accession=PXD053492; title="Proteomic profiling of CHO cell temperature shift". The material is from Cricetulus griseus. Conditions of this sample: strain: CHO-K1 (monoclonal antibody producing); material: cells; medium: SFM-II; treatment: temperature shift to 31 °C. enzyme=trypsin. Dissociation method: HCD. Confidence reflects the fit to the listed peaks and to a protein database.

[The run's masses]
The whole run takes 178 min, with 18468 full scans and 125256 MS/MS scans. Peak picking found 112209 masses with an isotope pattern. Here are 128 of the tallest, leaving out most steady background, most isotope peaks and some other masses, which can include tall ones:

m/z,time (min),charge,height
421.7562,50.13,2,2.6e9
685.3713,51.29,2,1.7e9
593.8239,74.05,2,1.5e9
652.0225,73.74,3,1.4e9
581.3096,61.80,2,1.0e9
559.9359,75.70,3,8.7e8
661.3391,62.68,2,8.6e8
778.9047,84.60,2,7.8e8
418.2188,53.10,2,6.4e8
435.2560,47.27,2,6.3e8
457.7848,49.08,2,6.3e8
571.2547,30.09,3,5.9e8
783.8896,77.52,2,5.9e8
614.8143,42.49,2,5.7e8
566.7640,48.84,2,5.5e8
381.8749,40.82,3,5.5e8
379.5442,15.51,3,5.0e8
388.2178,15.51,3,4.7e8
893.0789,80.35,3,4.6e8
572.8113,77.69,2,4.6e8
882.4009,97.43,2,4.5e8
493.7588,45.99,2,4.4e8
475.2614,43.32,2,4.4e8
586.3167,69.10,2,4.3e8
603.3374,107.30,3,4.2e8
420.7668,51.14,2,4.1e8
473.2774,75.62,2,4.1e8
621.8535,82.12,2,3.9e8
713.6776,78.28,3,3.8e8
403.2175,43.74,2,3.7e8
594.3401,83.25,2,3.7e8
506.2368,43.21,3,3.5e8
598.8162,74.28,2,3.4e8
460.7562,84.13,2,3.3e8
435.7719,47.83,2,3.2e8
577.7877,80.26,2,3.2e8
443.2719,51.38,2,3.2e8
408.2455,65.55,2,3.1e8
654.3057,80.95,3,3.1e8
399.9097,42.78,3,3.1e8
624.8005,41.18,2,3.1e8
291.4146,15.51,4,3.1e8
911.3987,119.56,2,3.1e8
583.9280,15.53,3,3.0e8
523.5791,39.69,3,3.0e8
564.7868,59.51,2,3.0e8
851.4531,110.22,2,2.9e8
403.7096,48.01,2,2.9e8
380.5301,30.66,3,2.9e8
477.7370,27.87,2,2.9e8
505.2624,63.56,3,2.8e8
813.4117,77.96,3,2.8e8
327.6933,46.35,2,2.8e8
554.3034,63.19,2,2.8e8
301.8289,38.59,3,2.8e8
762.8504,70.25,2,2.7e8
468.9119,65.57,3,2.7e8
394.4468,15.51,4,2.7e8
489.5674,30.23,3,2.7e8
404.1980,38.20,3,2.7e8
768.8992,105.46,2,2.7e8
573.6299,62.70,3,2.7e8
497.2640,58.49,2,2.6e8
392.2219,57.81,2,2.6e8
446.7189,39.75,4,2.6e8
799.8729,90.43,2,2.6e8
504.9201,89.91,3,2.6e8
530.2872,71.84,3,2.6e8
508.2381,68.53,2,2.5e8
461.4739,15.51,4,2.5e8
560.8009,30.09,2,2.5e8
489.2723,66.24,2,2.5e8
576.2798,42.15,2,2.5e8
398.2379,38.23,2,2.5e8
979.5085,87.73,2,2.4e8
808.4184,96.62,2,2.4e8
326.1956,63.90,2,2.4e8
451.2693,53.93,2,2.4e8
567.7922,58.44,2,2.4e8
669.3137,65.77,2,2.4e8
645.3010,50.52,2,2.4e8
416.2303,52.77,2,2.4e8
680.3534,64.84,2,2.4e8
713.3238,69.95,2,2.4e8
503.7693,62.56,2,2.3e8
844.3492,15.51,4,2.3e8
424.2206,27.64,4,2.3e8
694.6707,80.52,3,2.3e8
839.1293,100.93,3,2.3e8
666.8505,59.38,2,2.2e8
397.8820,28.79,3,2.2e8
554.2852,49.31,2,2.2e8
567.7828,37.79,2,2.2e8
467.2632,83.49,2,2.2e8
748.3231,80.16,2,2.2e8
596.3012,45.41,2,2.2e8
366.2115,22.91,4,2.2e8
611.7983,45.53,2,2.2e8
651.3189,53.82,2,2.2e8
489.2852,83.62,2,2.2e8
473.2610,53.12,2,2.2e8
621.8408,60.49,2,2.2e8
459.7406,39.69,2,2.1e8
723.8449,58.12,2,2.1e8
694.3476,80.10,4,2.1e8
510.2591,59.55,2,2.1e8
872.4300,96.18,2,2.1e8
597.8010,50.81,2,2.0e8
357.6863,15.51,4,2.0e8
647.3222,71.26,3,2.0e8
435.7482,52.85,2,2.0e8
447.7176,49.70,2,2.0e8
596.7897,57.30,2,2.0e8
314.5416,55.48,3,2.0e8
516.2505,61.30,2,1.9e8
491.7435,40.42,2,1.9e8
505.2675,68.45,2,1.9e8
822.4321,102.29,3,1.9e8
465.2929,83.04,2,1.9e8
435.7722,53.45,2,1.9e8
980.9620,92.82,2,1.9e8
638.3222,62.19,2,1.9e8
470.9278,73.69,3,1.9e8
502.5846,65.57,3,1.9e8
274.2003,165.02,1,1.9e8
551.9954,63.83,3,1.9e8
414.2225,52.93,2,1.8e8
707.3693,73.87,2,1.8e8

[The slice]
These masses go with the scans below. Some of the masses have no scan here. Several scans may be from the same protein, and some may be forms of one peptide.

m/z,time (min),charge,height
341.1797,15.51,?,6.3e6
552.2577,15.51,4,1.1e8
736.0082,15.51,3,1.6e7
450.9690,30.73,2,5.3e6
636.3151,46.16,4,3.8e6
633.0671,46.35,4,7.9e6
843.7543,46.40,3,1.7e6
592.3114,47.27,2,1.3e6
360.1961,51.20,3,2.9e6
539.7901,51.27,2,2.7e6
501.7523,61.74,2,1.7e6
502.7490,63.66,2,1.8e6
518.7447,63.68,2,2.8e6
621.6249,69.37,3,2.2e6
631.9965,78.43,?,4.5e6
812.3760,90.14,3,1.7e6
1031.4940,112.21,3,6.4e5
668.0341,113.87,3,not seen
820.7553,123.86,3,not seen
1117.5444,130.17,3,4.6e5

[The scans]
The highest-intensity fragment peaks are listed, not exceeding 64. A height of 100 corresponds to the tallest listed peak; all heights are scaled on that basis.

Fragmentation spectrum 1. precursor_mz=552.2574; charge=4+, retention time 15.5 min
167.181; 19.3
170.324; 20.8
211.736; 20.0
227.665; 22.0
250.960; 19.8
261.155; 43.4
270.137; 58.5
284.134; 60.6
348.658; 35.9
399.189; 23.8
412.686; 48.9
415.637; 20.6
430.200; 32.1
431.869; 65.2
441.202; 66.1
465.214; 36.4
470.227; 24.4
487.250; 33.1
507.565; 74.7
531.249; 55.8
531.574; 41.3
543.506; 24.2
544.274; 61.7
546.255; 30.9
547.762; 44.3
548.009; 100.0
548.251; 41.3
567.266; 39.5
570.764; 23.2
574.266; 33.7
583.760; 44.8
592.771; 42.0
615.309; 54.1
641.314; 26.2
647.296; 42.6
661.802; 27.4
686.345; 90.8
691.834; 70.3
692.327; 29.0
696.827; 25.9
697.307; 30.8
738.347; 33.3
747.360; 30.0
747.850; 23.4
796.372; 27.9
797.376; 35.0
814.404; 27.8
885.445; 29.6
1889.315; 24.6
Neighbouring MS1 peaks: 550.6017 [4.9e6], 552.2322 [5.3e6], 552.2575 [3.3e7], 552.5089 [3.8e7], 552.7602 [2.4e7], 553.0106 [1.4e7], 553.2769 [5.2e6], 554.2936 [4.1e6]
Annotated peaks:
y3: 261.16
b5++: 284.13
b6++: 348.66
y9-NH3++: 399.19
b7++: 412.69
b4: 430.20
b12+++: 441.20
y5-NH3: 470.23
y5: 487.25
b14+++: 507.57
b15+++: 531.25
y6: 544.27
precursor-H2O++++: 547.76
precursor-NH3++++: 548.01
b5: 567.27
b11-H2O++: 583.76
b11++: 592.77
y7: 615.31
y14++: 641.31
y8: 686.35
y15++: 691.83
b13++: 696.83
y16-NH3++: 747.36
b15++: 796.37
y9-NH3: 797.38
y9: 814.40
y10: 885.45
Top hit: RSEGHEQTTTGHAQAAGPEGGK
P(correct): 0.99

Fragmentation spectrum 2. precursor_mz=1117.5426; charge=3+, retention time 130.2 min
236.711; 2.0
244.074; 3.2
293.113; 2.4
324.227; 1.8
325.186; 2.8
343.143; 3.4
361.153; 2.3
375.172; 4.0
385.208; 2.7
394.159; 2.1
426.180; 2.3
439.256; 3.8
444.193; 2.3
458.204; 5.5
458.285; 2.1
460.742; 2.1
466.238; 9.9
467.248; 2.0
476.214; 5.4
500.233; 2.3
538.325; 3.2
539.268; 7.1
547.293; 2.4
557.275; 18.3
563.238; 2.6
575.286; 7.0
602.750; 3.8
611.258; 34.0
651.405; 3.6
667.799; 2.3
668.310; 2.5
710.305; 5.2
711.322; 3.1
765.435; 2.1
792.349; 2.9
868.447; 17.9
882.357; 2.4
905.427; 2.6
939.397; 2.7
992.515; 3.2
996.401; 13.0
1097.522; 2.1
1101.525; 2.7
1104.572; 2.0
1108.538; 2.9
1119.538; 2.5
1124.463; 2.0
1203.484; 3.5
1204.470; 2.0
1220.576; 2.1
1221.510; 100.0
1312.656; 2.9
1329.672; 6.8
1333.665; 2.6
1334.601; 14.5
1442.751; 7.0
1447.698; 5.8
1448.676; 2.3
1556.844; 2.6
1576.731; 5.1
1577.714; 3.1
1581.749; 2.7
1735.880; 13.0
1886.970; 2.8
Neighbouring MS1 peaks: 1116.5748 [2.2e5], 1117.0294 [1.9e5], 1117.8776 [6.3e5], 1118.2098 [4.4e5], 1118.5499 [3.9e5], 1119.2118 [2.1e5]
Annotated peaks:
YE internal: 293.11
PII internal: 324.23
C(+57.02)TV-H2O internal: 343.14
C(+57.02)TV internal: 361.15
b3: 375.17
TYE internal: 394.16
PIID internal: 439.26
b4-H2O: 458.20
y4: 466.24
b4: 476.21
PIIDV internal: 538.33
a5: 547.29
b5-H2O: 557.28
b5: 575.29
y12-NH3++: 602.75
y12++: 611.26
PIIDVI internal: 651.41
y13++: 667.80
y6: 710.31
y8: 882.36
y9: 939.40
y10: 996.40
y11: 1124.46
y12-H2O: 1203.48
y12-NH3: 1204.47
y12: 1221.51
y13: 1334.60
y14: 1447.70
y15: 1576.73
Top hit: TIC(+57.02)TVPIIDVINGNTYEIIPQGGGDEDGYAR
P(correct): 0.90

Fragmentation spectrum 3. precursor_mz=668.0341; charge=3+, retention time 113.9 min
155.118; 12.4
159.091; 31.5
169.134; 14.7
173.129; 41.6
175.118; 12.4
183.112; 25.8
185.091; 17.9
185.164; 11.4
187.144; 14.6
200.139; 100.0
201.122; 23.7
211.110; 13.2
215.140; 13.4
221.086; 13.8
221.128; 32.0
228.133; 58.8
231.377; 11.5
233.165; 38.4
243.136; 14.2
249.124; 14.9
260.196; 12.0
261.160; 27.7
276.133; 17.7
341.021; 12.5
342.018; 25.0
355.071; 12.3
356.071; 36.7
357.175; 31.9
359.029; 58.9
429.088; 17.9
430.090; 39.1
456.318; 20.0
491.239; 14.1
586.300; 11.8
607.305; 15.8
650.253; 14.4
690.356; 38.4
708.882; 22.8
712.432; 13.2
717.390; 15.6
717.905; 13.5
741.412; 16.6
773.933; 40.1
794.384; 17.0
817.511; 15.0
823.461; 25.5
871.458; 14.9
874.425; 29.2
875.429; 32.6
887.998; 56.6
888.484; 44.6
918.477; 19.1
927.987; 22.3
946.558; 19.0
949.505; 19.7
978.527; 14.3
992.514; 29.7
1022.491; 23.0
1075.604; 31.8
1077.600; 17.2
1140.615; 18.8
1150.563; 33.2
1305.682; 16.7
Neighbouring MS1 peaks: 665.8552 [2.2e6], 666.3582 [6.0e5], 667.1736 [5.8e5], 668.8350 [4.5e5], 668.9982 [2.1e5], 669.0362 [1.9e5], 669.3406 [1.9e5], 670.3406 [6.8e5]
Annotated peaks:
y3++: 187.14
a2: 200.14
b2-NH3: 211.11
b2: 228.13
y2: 260.20
b3: 357.18
y13-NH3++: 708.88
y7: 712.43
y13++: 717.39
y14++: 773.93
y15++: 823.46
y16++: 888.00
y9: 978.53
y10: 1077.60
Top hit: NLEVIQDLVEHGANPLLK
P(correct): 0.99

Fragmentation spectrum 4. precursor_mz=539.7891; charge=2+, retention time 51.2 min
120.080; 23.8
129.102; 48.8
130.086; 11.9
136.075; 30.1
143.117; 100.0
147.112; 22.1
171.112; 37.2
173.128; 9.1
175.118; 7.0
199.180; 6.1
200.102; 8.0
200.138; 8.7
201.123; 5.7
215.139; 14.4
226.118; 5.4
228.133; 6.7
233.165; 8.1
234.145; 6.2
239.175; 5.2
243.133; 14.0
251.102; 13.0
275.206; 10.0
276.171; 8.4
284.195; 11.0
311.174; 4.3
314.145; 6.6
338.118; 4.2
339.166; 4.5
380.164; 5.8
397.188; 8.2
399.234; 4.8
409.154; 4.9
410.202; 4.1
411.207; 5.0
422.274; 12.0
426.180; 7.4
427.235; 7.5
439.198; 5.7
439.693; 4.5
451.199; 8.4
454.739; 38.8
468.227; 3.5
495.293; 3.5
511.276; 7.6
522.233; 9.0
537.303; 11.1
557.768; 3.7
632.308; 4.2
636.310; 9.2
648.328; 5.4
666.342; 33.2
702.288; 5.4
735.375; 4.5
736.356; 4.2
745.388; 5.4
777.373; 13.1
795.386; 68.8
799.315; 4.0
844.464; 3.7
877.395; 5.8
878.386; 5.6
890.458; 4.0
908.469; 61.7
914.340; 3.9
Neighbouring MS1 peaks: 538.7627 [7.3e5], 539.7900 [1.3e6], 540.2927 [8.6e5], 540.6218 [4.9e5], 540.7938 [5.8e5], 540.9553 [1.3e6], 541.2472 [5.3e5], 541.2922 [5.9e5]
Annotated peaks:
imm F: 120.08
y1-H2O: 129.10
y1-NH3: 130.09
a2: 143.12
y1: 147.11
b2: 171.11
LE-CO internal: 215.14
LE internal: 243.13
y2: 275.21
FK internal: 276.17
b3: 284.20
y3: 422.27
y7++: 454.74
y8++: 511.28
y4: 537.30
y5-H2O: 648.33
y5: 666.34
y6-H2O: 777.37
y6: 795.39
y7-H2O: 890.46
y7: 908.47
Top hit: GLLEEDFKK
P(correct): 0.99

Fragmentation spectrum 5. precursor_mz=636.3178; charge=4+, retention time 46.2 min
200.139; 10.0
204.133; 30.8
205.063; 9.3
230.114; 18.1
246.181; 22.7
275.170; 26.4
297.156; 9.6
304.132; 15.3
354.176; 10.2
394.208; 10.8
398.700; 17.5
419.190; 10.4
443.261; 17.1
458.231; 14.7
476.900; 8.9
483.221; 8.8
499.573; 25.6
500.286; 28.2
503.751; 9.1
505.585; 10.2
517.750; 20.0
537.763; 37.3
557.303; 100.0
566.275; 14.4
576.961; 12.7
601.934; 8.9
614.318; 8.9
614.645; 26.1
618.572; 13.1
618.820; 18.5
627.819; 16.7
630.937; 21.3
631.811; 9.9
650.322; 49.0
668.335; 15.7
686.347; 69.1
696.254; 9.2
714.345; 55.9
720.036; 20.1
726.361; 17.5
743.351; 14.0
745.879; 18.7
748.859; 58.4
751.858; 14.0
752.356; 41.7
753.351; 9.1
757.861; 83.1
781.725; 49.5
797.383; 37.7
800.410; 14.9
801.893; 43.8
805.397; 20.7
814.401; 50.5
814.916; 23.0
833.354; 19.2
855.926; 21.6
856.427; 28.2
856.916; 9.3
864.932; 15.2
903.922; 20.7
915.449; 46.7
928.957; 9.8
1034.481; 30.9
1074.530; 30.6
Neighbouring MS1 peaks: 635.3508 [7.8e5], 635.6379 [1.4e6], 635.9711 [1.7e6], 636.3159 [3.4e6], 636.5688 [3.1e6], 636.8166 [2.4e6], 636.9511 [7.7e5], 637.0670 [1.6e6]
Annotated peaks:
y2: 204.13
TQ internal: 230.11
y3: 275.17
PAQ internal: 297.16
PPAQ internal: 394.21
y9-H2O++: 398.70
y5: 443.26
y10++: 458.23
y6: 500.29
b14+++: 505.59
b9++: 517.75
y7: 557.30
b10++: 566.28
b16+++: 576.96
precursor-H2O++++: 631.81
b12++: 650.32
y8-H2O: 668.34
y8: 686.35
b6: 696.25
b13++: 714.35
y16-H2O++: 745.88
b14-H2O++: 748.86
b14++: 757.86
y9-NH3: 797.38
b15-H2O++: 805.40
y9: 814.40
b16-H2O++: 855.93
b16-NH3++: 856.43
b16++: 864.93
y10: 915.45
b17++: 928.96
b9: 1034.48
Top hit: NEGHEEKPLPPAQSLTQEGGPAAGK
P(correct): 0.99

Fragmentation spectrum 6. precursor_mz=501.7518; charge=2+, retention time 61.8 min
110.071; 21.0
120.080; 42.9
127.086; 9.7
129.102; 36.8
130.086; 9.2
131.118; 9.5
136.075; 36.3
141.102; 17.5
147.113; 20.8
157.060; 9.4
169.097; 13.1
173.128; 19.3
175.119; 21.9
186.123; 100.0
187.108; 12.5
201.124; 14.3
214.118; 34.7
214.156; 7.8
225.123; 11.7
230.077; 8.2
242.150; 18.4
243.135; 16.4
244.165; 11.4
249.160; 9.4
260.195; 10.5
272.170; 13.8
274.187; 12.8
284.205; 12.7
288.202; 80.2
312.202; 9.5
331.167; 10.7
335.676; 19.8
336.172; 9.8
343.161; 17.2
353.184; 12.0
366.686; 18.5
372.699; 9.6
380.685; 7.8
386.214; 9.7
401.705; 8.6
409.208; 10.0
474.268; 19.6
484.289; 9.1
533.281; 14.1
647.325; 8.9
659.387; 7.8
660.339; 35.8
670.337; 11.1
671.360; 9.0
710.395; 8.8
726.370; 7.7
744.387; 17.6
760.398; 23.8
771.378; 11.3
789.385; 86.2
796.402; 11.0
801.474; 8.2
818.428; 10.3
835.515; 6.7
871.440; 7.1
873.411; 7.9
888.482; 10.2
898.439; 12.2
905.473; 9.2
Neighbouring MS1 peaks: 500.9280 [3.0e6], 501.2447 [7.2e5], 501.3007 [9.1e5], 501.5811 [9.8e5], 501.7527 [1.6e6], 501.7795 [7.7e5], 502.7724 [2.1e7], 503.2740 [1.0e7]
Annotated peaks:
y1: 175.12
a2: 186.12
b2: 214.12
y2: 288.20
b3: 343.16
y4: 474.27
y5: 660.34
y6-H2O: 771.38
y6: 789.39
Top hit: NVEWGEIR
P(correct): 0.98

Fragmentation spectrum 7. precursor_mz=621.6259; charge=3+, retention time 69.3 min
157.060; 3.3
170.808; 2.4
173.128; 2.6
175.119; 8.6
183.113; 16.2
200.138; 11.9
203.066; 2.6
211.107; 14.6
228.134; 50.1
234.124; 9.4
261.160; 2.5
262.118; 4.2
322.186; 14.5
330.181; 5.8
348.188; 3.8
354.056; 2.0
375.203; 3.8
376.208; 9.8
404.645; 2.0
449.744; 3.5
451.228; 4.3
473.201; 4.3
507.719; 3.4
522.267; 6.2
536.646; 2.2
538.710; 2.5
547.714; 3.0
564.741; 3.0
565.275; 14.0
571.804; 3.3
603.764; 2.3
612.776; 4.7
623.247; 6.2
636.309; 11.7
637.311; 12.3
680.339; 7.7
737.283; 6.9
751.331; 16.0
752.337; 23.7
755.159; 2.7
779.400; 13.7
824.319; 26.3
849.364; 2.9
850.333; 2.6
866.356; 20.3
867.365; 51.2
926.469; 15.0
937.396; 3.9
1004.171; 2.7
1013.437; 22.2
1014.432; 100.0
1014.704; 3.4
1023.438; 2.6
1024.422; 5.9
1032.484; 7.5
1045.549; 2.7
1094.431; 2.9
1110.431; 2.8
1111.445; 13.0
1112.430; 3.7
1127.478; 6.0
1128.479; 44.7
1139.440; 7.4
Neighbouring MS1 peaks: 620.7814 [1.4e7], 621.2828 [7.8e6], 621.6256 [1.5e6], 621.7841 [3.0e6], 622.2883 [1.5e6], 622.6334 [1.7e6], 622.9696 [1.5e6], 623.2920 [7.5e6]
Annotated peaks:
b2: 203.07
y2: 261.16
y3-H2O: 330.18
y3: 348.19
y5: 623.25
b6: 680.34
y6: 737.28
b7: 779.40
y7: 824.32
b8: 926.47
y8: 937.40
Top hit: SDVLHQVFISNC(+57.02)DSNK
P(correct): 0.90

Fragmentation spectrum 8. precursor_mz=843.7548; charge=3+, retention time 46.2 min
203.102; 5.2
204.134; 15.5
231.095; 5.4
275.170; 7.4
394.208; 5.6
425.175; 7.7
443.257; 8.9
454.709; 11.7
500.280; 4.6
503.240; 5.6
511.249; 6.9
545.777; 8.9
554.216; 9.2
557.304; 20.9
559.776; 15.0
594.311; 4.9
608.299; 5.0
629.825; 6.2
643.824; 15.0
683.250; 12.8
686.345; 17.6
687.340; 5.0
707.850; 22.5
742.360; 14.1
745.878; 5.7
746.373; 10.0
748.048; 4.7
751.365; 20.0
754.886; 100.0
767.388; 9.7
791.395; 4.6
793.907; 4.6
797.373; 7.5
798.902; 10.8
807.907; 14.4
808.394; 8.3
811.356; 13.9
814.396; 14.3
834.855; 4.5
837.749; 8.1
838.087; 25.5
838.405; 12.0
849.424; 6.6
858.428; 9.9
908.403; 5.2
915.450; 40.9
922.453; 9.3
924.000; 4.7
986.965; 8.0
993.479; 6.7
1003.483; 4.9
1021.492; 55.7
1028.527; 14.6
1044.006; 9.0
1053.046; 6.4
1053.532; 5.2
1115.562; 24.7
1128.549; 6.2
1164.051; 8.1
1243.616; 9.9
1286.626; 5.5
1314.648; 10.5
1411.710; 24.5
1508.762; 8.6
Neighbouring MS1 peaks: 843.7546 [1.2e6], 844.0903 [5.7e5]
Annotated peaks:
a2: 203.10
y2: 204.13
b2: 231.10
y3: 275.17
PPAQ internal: 394.21
b4: 425.18
y5: 443.26
b8++: 454.71
y6: 500.28
b9++: 511.25
b5: 554.22
y7: 557.30
b10++: 559.78
b11++: 608.30
b12++: 643.82
b6: 683.25
y8: 686.35
b13++: 707.85
b14-H2O++: 742.36
y16-H2O++: 745.88
y16-NH3++: 746.37
y22+++: 748.05
b14++: 751.37
y16++: 754.89
y9-NH3: 797.37
b15-H2O++: 798.90
b15++: 807.91
b7: 811.36
y9: 814.40
precursor-H2O+++: 837.75
precursor-NH3+++: 838.09
b16-H2O++: 849.42
b16++: 858.43
b8: 908.40
y10: 915.45
b17++: 922.45
y19++: 924.00
b18++: 986.97
b9-H2O: 1003.48
b9: 1021.49
y11: 1028.53
b20++: 1044.01
y21++: 1053.05
y12: 1115.56
y13: 1243.62
b12: 1286.63
y14: 1314.65
y15: 1411.71
y16: 1508.76
Top hit: TEGHEEKPLPPAQSLTQEGGPAAGK
P(correct): 0.99

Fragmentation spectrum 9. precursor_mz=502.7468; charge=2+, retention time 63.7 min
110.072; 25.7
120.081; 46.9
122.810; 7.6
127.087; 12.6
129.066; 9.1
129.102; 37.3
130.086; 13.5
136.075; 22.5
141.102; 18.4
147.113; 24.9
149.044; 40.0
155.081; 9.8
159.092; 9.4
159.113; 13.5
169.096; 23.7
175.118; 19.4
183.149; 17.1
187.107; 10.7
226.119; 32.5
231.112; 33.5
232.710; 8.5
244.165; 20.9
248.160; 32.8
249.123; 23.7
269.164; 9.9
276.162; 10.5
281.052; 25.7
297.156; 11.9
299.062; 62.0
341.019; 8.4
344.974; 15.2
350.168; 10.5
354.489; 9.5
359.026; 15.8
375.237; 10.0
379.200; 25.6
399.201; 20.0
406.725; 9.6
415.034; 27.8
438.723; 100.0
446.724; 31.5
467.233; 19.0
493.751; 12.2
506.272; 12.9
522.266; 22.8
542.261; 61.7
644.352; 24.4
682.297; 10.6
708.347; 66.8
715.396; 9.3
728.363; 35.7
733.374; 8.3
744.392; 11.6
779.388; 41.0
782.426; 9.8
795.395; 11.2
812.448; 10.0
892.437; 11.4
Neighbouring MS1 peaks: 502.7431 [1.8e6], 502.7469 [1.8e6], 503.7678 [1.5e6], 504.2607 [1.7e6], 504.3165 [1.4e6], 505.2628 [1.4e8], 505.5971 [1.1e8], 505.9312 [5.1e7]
Annotated peaks:
b2: 129.07
imm W: 159.09
y1: 175.12
b3: 226.12
y2: 276.16
b4: 297.16
y3: 375.24
y7-CH4SO++: 406.73
y7++: 438.72
y8++: 467.23
precursor-H2O++: 493.75
y4: 522.27
y5-CH4SO: 644.35
y5: 708.35
y6: 779.39
Top hit: AGPAWM(+15.99)VTR
P(correct): 0.90

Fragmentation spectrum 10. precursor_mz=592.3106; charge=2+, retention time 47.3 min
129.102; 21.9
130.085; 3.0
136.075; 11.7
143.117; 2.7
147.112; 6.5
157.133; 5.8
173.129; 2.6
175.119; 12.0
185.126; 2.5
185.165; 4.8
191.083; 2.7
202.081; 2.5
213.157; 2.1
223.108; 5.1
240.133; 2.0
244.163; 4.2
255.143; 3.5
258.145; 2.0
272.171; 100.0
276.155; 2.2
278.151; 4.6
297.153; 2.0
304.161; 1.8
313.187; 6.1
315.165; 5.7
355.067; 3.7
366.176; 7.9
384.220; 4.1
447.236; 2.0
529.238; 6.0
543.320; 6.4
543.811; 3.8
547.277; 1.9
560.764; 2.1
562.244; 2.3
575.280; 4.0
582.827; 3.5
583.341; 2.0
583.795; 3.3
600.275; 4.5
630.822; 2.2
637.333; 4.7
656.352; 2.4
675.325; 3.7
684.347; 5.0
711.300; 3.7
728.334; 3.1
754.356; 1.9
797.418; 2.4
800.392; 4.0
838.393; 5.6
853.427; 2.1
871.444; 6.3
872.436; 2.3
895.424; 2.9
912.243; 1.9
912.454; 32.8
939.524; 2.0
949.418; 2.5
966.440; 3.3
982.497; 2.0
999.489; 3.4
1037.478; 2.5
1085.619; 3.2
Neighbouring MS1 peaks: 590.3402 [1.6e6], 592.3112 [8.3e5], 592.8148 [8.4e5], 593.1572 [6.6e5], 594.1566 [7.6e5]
Annotated peaks:
imm Y: 136.08
a2: 157.13
y1: 175.12
b2: 185.13
y2-NH3: 255.14
y2: 272.17
b3: 313.19
HLD internal: 366.18
b4: 384.22
YHLD internal: 529.24
b5: 547.28
precursor-NH3++: 583.80
y5: 637.33
b6: 684.35
b7: 797.42
y6: 800.39
y7-H2O: 853.43
y7: 871.44
b8-NH3: 895.42
b8: 912.45
y8: 999.49
Top hit: ALQAYHLDPR
P(correct): 0.99

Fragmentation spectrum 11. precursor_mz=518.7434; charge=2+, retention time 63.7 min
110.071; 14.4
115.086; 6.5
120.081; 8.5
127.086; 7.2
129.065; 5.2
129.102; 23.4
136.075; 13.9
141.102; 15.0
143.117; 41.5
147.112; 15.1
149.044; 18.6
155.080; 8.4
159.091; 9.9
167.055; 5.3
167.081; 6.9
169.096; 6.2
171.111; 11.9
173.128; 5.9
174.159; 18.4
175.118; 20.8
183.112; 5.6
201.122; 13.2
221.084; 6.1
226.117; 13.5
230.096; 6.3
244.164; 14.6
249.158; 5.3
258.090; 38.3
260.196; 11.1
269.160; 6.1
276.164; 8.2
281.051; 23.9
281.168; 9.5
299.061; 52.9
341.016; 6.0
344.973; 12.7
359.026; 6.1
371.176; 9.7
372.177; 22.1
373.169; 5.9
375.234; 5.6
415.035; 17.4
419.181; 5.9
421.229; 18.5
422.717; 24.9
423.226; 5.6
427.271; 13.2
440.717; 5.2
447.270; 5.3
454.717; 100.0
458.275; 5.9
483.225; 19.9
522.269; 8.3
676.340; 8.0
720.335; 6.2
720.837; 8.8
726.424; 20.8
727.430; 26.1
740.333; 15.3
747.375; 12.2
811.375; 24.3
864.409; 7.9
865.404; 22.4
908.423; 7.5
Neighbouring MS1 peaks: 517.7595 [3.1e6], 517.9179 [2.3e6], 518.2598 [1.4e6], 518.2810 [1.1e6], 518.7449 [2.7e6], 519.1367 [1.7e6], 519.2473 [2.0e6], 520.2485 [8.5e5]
Relative to scan 9, this peptide measures about 31.99 Da heavier. Recurring here: that scan's b2, b3, y1, y2, y3 and y4. Shifted by that mass, divided by the ion's charge: that scan's y5 to 740.33, y6 to 811.38, y7++ to 454.72, y8++ to 483.23.
Annotated peaks:
b2: 129.07
imm W: 159.09
y1: 175.12
b3: 226.12
y2: 276.16
y3: 375.23
y7-CH4SO++: 422.72
y7++: 454.72
y8++: 483.23
y4: 522.27
y5-CH4SO: 676.34
y5: 740.33
y6-CH4SO: 747.38
y6: 811.38
y7: 908.42
Top hit: AGPAW(+31.99)M(+15.99)VTR
P(correct): 0.90

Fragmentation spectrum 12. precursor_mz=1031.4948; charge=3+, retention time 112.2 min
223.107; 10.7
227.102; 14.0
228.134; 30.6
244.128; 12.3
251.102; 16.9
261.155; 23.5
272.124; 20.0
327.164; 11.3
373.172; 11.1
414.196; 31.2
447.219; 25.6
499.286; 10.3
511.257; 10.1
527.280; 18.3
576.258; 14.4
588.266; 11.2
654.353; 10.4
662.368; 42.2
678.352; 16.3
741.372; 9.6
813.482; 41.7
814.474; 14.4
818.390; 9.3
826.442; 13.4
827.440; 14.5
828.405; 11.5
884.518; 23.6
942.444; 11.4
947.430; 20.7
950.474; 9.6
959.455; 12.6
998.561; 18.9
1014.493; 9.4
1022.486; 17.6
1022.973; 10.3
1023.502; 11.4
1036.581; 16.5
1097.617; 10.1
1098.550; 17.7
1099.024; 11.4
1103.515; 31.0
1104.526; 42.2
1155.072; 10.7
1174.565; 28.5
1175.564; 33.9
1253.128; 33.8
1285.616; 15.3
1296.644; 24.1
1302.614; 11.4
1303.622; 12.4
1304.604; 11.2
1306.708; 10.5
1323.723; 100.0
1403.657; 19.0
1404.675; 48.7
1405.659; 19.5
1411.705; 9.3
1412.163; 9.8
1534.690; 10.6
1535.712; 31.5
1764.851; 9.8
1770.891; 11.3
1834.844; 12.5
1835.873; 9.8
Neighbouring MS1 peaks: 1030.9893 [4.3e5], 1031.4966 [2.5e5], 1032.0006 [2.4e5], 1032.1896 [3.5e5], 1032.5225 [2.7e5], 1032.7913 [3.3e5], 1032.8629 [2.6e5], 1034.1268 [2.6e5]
Annotated peaks:
y5++: 244.13
y3: 261.16
y4-NH3: 373.17
b17-NH3++: 947.43
y11: 1022.49
b20++: 1103.52
b12-H2O: 1296.64
b25++: 1302.61
y25++: 1304.60
Top hit: AGPAWM(+15.99)VRRSEGHEQTTTGHAQAAGPEGGK selected as M+2
P(correct): 0.20
Lower-ranked matches: IGGDAATTVNNNTPDFGFGGQKRQLEDGGR, 0.15
Another sequence also explains some of the peaks.

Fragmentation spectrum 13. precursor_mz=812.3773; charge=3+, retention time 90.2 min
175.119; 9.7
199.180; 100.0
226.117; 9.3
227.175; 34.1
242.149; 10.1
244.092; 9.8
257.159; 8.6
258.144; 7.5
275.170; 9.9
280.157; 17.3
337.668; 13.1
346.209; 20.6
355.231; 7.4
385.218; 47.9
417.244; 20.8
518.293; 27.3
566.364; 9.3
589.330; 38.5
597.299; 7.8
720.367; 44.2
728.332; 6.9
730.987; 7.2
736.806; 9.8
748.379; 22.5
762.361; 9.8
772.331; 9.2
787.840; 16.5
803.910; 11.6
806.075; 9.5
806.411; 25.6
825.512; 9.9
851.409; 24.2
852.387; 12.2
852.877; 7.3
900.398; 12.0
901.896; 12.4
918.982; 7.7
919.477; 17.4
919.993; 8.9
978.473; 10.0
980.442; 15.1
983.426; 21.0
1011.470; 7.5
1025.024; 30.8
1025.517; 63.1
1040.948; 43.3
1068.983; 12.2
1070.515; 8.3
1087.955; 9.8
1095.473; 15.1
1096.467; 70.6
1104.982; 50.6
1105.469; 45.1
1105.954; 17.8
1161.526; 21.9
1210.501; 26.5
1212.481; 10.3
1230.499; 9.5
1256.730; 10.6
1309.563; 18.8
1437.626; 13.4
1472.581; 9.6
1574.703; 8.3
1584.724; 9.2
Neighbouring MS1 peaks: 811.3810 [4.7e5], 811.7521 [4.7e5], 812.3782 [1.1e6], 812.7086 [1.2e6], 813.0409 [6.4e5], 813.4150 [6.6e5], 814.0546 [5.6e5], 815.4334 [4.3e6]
Annotated peaks:
a2: 199.18
b2: 227.18
LQ internal: 242.15
QD internal: 244.09
y2-H2O: 257.16
y2-NH3: 258.14
y2: 275.17
y3: 346.21
b3: 355.23
y4: 417.24
y5: 518.29
y6: 589.33
y7: 720.37
b12++: 728.33
y14++: 787.84
y8: 851.41
y15++: 852.39
y16++: 901.90
y9: 980.44
y17++: 983.43
y18++: 1040.95
y10: 1095.47
y19-NH3++: 1096.47
y19++: 1104.98
y20++: 1161.53
y11: 1210.50
y12: 1309.56
y13: 1437.63
y14: 1574.70
b13: 1584.72
Top hit: ILQDYVEHQVDDEMMATAAQK
P(correct): 0.99

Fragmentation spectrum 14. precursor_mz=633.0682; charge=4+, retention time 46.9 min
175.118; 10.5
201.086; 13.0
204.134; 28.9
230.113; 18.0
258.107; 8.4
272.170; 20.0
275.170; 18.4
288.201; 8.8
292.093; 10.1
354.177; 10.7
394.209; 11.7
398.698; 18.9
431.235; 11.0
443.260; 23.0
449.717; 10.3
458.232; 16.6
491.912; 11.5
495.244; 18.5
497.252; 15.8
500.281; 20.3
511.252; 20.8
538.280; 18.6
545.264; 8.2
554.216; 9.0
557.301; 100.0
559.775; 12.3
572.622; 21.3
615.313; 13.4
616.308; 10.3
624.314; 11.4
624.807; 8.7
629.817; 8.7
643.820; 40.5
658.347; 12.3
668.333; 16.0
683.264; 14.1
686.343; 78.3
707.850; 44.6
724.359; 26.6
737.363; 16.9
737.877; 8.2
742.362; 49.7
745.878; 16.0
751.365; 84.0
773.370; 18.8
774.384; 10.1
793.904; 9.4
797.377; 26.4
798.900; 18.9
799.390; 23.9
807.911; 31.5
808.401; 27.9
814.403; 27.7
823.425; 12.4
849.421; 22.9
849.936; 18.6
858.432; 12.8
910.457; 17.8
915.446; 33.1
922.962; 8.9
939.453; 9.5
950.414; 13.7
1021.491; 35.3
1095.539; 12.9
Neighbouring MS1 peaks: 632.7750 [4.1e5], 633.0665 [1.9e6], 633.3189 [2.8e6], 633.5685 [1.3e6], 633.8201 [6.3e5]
Same neutral mass as scan 8, in a different charge state. Recurring here: scan 8's y2, y3, y5, y6, y7, y8, y9 and y10.
Annotated peaks:
y2: 204.13
TQ internal: 230.11
QE internal: 258.11
y3: 275.17
PPAQ internal: 394.21
y9-H2O++: 398.70
y5: 443.26
y10-NH3++: 449.72
y10++: 458.23
y6: 500.28
b9++: 511.25
b5: 554.22
y7: 557.30
b10++: 559.78
b16+++: 572.62
b17+++: 615.31
b12++: 643.82
y8-H2O: 668.33
b6: 683.26
y8: 686.34
b13++: 707.85
b14-H2O++: 742.36
y16-H2O++: 745.88
b14++: 751.37
y9-NH3: 797.38
b15-H2O++: 798.90
b15-NH3++: 799.39
b15++: 807.91
y9: 814.40
b16-H2O++: 849.42
b16++: 858.43
y10: 915.45
b9: 1021.49
Top hit: TEGHEEKPLPPAQSLTQEGGPAAGK
P(correct): 0.99

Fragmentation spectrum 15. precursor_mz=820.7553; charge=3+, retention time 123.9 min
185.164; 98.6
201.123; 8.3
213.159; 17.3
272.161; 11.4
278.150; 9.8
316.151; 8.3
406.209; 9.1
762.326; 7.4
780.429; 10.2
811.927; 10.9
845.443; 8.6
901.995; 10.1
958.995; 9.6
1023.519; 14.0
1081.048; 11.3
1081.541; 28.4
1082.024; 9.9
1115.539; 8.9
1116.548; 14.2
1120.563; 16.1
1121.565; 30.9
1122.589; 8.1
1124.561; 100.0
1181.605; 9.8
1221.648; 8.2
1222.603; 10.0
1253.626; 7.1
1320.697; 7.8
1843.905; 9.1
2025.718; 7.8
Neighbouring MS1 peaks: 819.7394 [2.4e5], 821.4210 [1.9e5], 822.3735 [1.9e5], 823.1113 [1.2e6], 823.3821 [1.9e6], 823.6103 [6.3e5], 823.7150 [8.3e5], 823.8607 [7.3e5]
Annotated peaks:
a2: 185.16
IS internal: 201.12
b2: 213.16
y2: 278.15
ISD internal: 316.15
y3: 406.21
y13++: 780.43
y16++: 959.00
y17++: 1023.52
y18++: 1081.05
y18++ iso1: 1081.54
y19-H2O++: 1115.54
y19++: 1124.56
Top hit: VISDEDLELLLDRSDLIDQMK
P(correct): 0.90

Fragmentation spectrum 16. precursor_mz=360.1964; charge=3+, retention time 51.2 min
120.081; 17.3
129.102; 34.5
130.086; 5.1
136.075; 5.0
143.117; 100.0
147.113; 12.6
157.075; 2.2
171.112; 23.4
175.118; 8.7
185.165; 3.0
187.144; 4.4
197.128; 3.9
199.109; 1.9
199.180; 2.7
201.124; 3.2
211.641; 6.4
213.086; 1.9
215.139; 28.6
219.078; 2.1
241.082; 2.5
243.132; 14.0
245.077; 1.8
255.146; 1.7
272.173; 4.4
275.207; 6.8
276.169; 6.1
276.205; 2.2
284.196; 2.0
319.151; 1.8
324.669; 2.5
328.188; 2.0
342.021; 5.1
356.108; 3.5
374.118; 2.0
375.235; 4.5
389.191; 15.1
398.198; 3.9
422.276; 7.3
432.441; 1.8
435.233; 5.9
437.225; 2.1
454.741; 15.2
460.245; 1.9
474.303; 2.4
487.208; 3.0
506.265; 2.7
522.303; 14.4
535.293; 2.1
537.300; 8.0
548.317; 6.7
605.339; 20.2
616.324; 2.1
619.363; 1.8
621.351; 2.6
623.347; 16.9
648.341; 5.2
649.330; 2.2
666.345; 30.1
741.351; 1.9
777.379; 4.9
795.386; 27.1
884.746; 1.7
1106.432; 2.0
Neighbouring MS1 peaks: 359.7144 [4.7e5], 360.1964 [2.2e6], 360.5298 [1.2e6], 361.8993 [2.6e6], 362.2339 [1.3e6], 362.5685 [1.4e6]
The same neutral mass as scan 4, in a different charge state and at about the same time. Recurring here: that scan's b3, y1, y2, y3, y4, y5, y6 and y7++.
Annotated peaks:
imm F: 120.08
y1-H2O: 129.10
y1-NH3: 130.09
a2: 143.12
y1: 147.11
b2: 171.11
y3++: 211.64
LE-CO internal: 215.14
LE internal: 243.13
ED internal: 245.08
y2: 275.21
FK internal: 276.17
b3: 284.20
y5-H2O++: 324.67
EED-H2O internal: 356.11
EED internal: 374.12
y6-H2O++: 389.19
y6++: 398.20
y3: 422.28
y7++: 454.74
y4: 537.30
y5-H2O: 648.34
y5: 666.35
y6-H2O: 777.38
y6: 795.39
Top hit: GLLEEDFKK
P(correct): 0.99

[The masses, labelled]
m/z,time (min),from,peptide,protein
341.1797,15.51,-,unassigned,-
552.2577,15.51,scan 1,RSEGHEQTTTGHAQAAGPEGGK,Map6
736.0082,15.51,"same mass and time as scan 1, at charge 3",RSEGHEQTTTGHAQAAGPEGGK,Map6
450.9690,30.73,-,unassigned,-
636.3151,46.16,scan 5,NEGHEEKPLPPAQSLTQEGGPAAGK,Map6
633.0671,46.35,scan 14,TEGHEEKPLPPAQSLTQEGGPAAGK,Map6
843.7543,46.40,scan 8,TEGHEEKPLPPAQSLTQEGGPAAGK,Map6
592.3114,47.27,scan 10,ALQAYHLDPR,Serine hydroxymethyltransferase (A0A8C2MT29)
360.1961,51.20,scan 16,GLLEEDFKK,Serine hydroxymethyltransferase (A0A8C2MT29)
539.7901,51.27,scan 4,GLLEEDFKK,Serine hydroxymethyltransferase (A0A8C2MT29)
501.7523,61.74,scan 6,NVEWGEIR,Galnt7
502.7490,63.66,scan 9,AGPAWM(+15.99)VTR,Map6
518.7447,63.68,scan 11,AGPAW(+31.99)M(+15.99)VTR,Map6
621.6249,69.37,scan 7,SDVLHQVFISNC(+57.02)DSNK,Galnt7
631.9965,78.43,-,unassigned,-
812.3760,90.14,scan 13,ILQDYVEHQVDDEMMATAAQK,ASNS
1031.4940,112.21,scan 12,AGPAWM(+15.99)VRRSEGHEQTTTGHAQAAGPEGGK selected as M+2 (only a guess),"Map6, if the peptide is right"
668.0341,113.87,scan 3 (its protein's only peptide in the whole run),NLEVIQDLVEHGANPLLK,Ankyrin repeat domain-containing protein 16 (A0A061II23) (rests on one peptide)
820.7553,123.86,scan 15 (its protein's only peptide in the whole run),VISDEDLELLLDRSDLIDQMK,Hells (rests on one peptide)
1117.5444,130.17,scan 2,TIC(+57.02)TVPIIDVINGNTYEIIPQGGGDEDGYAR,a variant or close relative of Galnt7

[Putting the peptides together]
- Scans 1, 5, 8, 9, 11 and 14: 4 peptides of Microtubule-associated protein 6 isoform X3 (Map6, A0A9J7FQ74). These scans cover residues 239-272, 294-318 and 431-452 of its 957 residues. Scan 12 may belong here too.
- Scans 2, 6 and 7: 3 peptides of Polypeptide N-acetylgalactosaminyltransferase (Galnt7, A0A8C2LPC3) or of its close relatives.
- Scans 4, 10 and 16: 2 peptides of Serine hydroxymethyltransferase (A0A8C2MT29). These scans cover residues 95-104 and 407-415 of its 479 residues.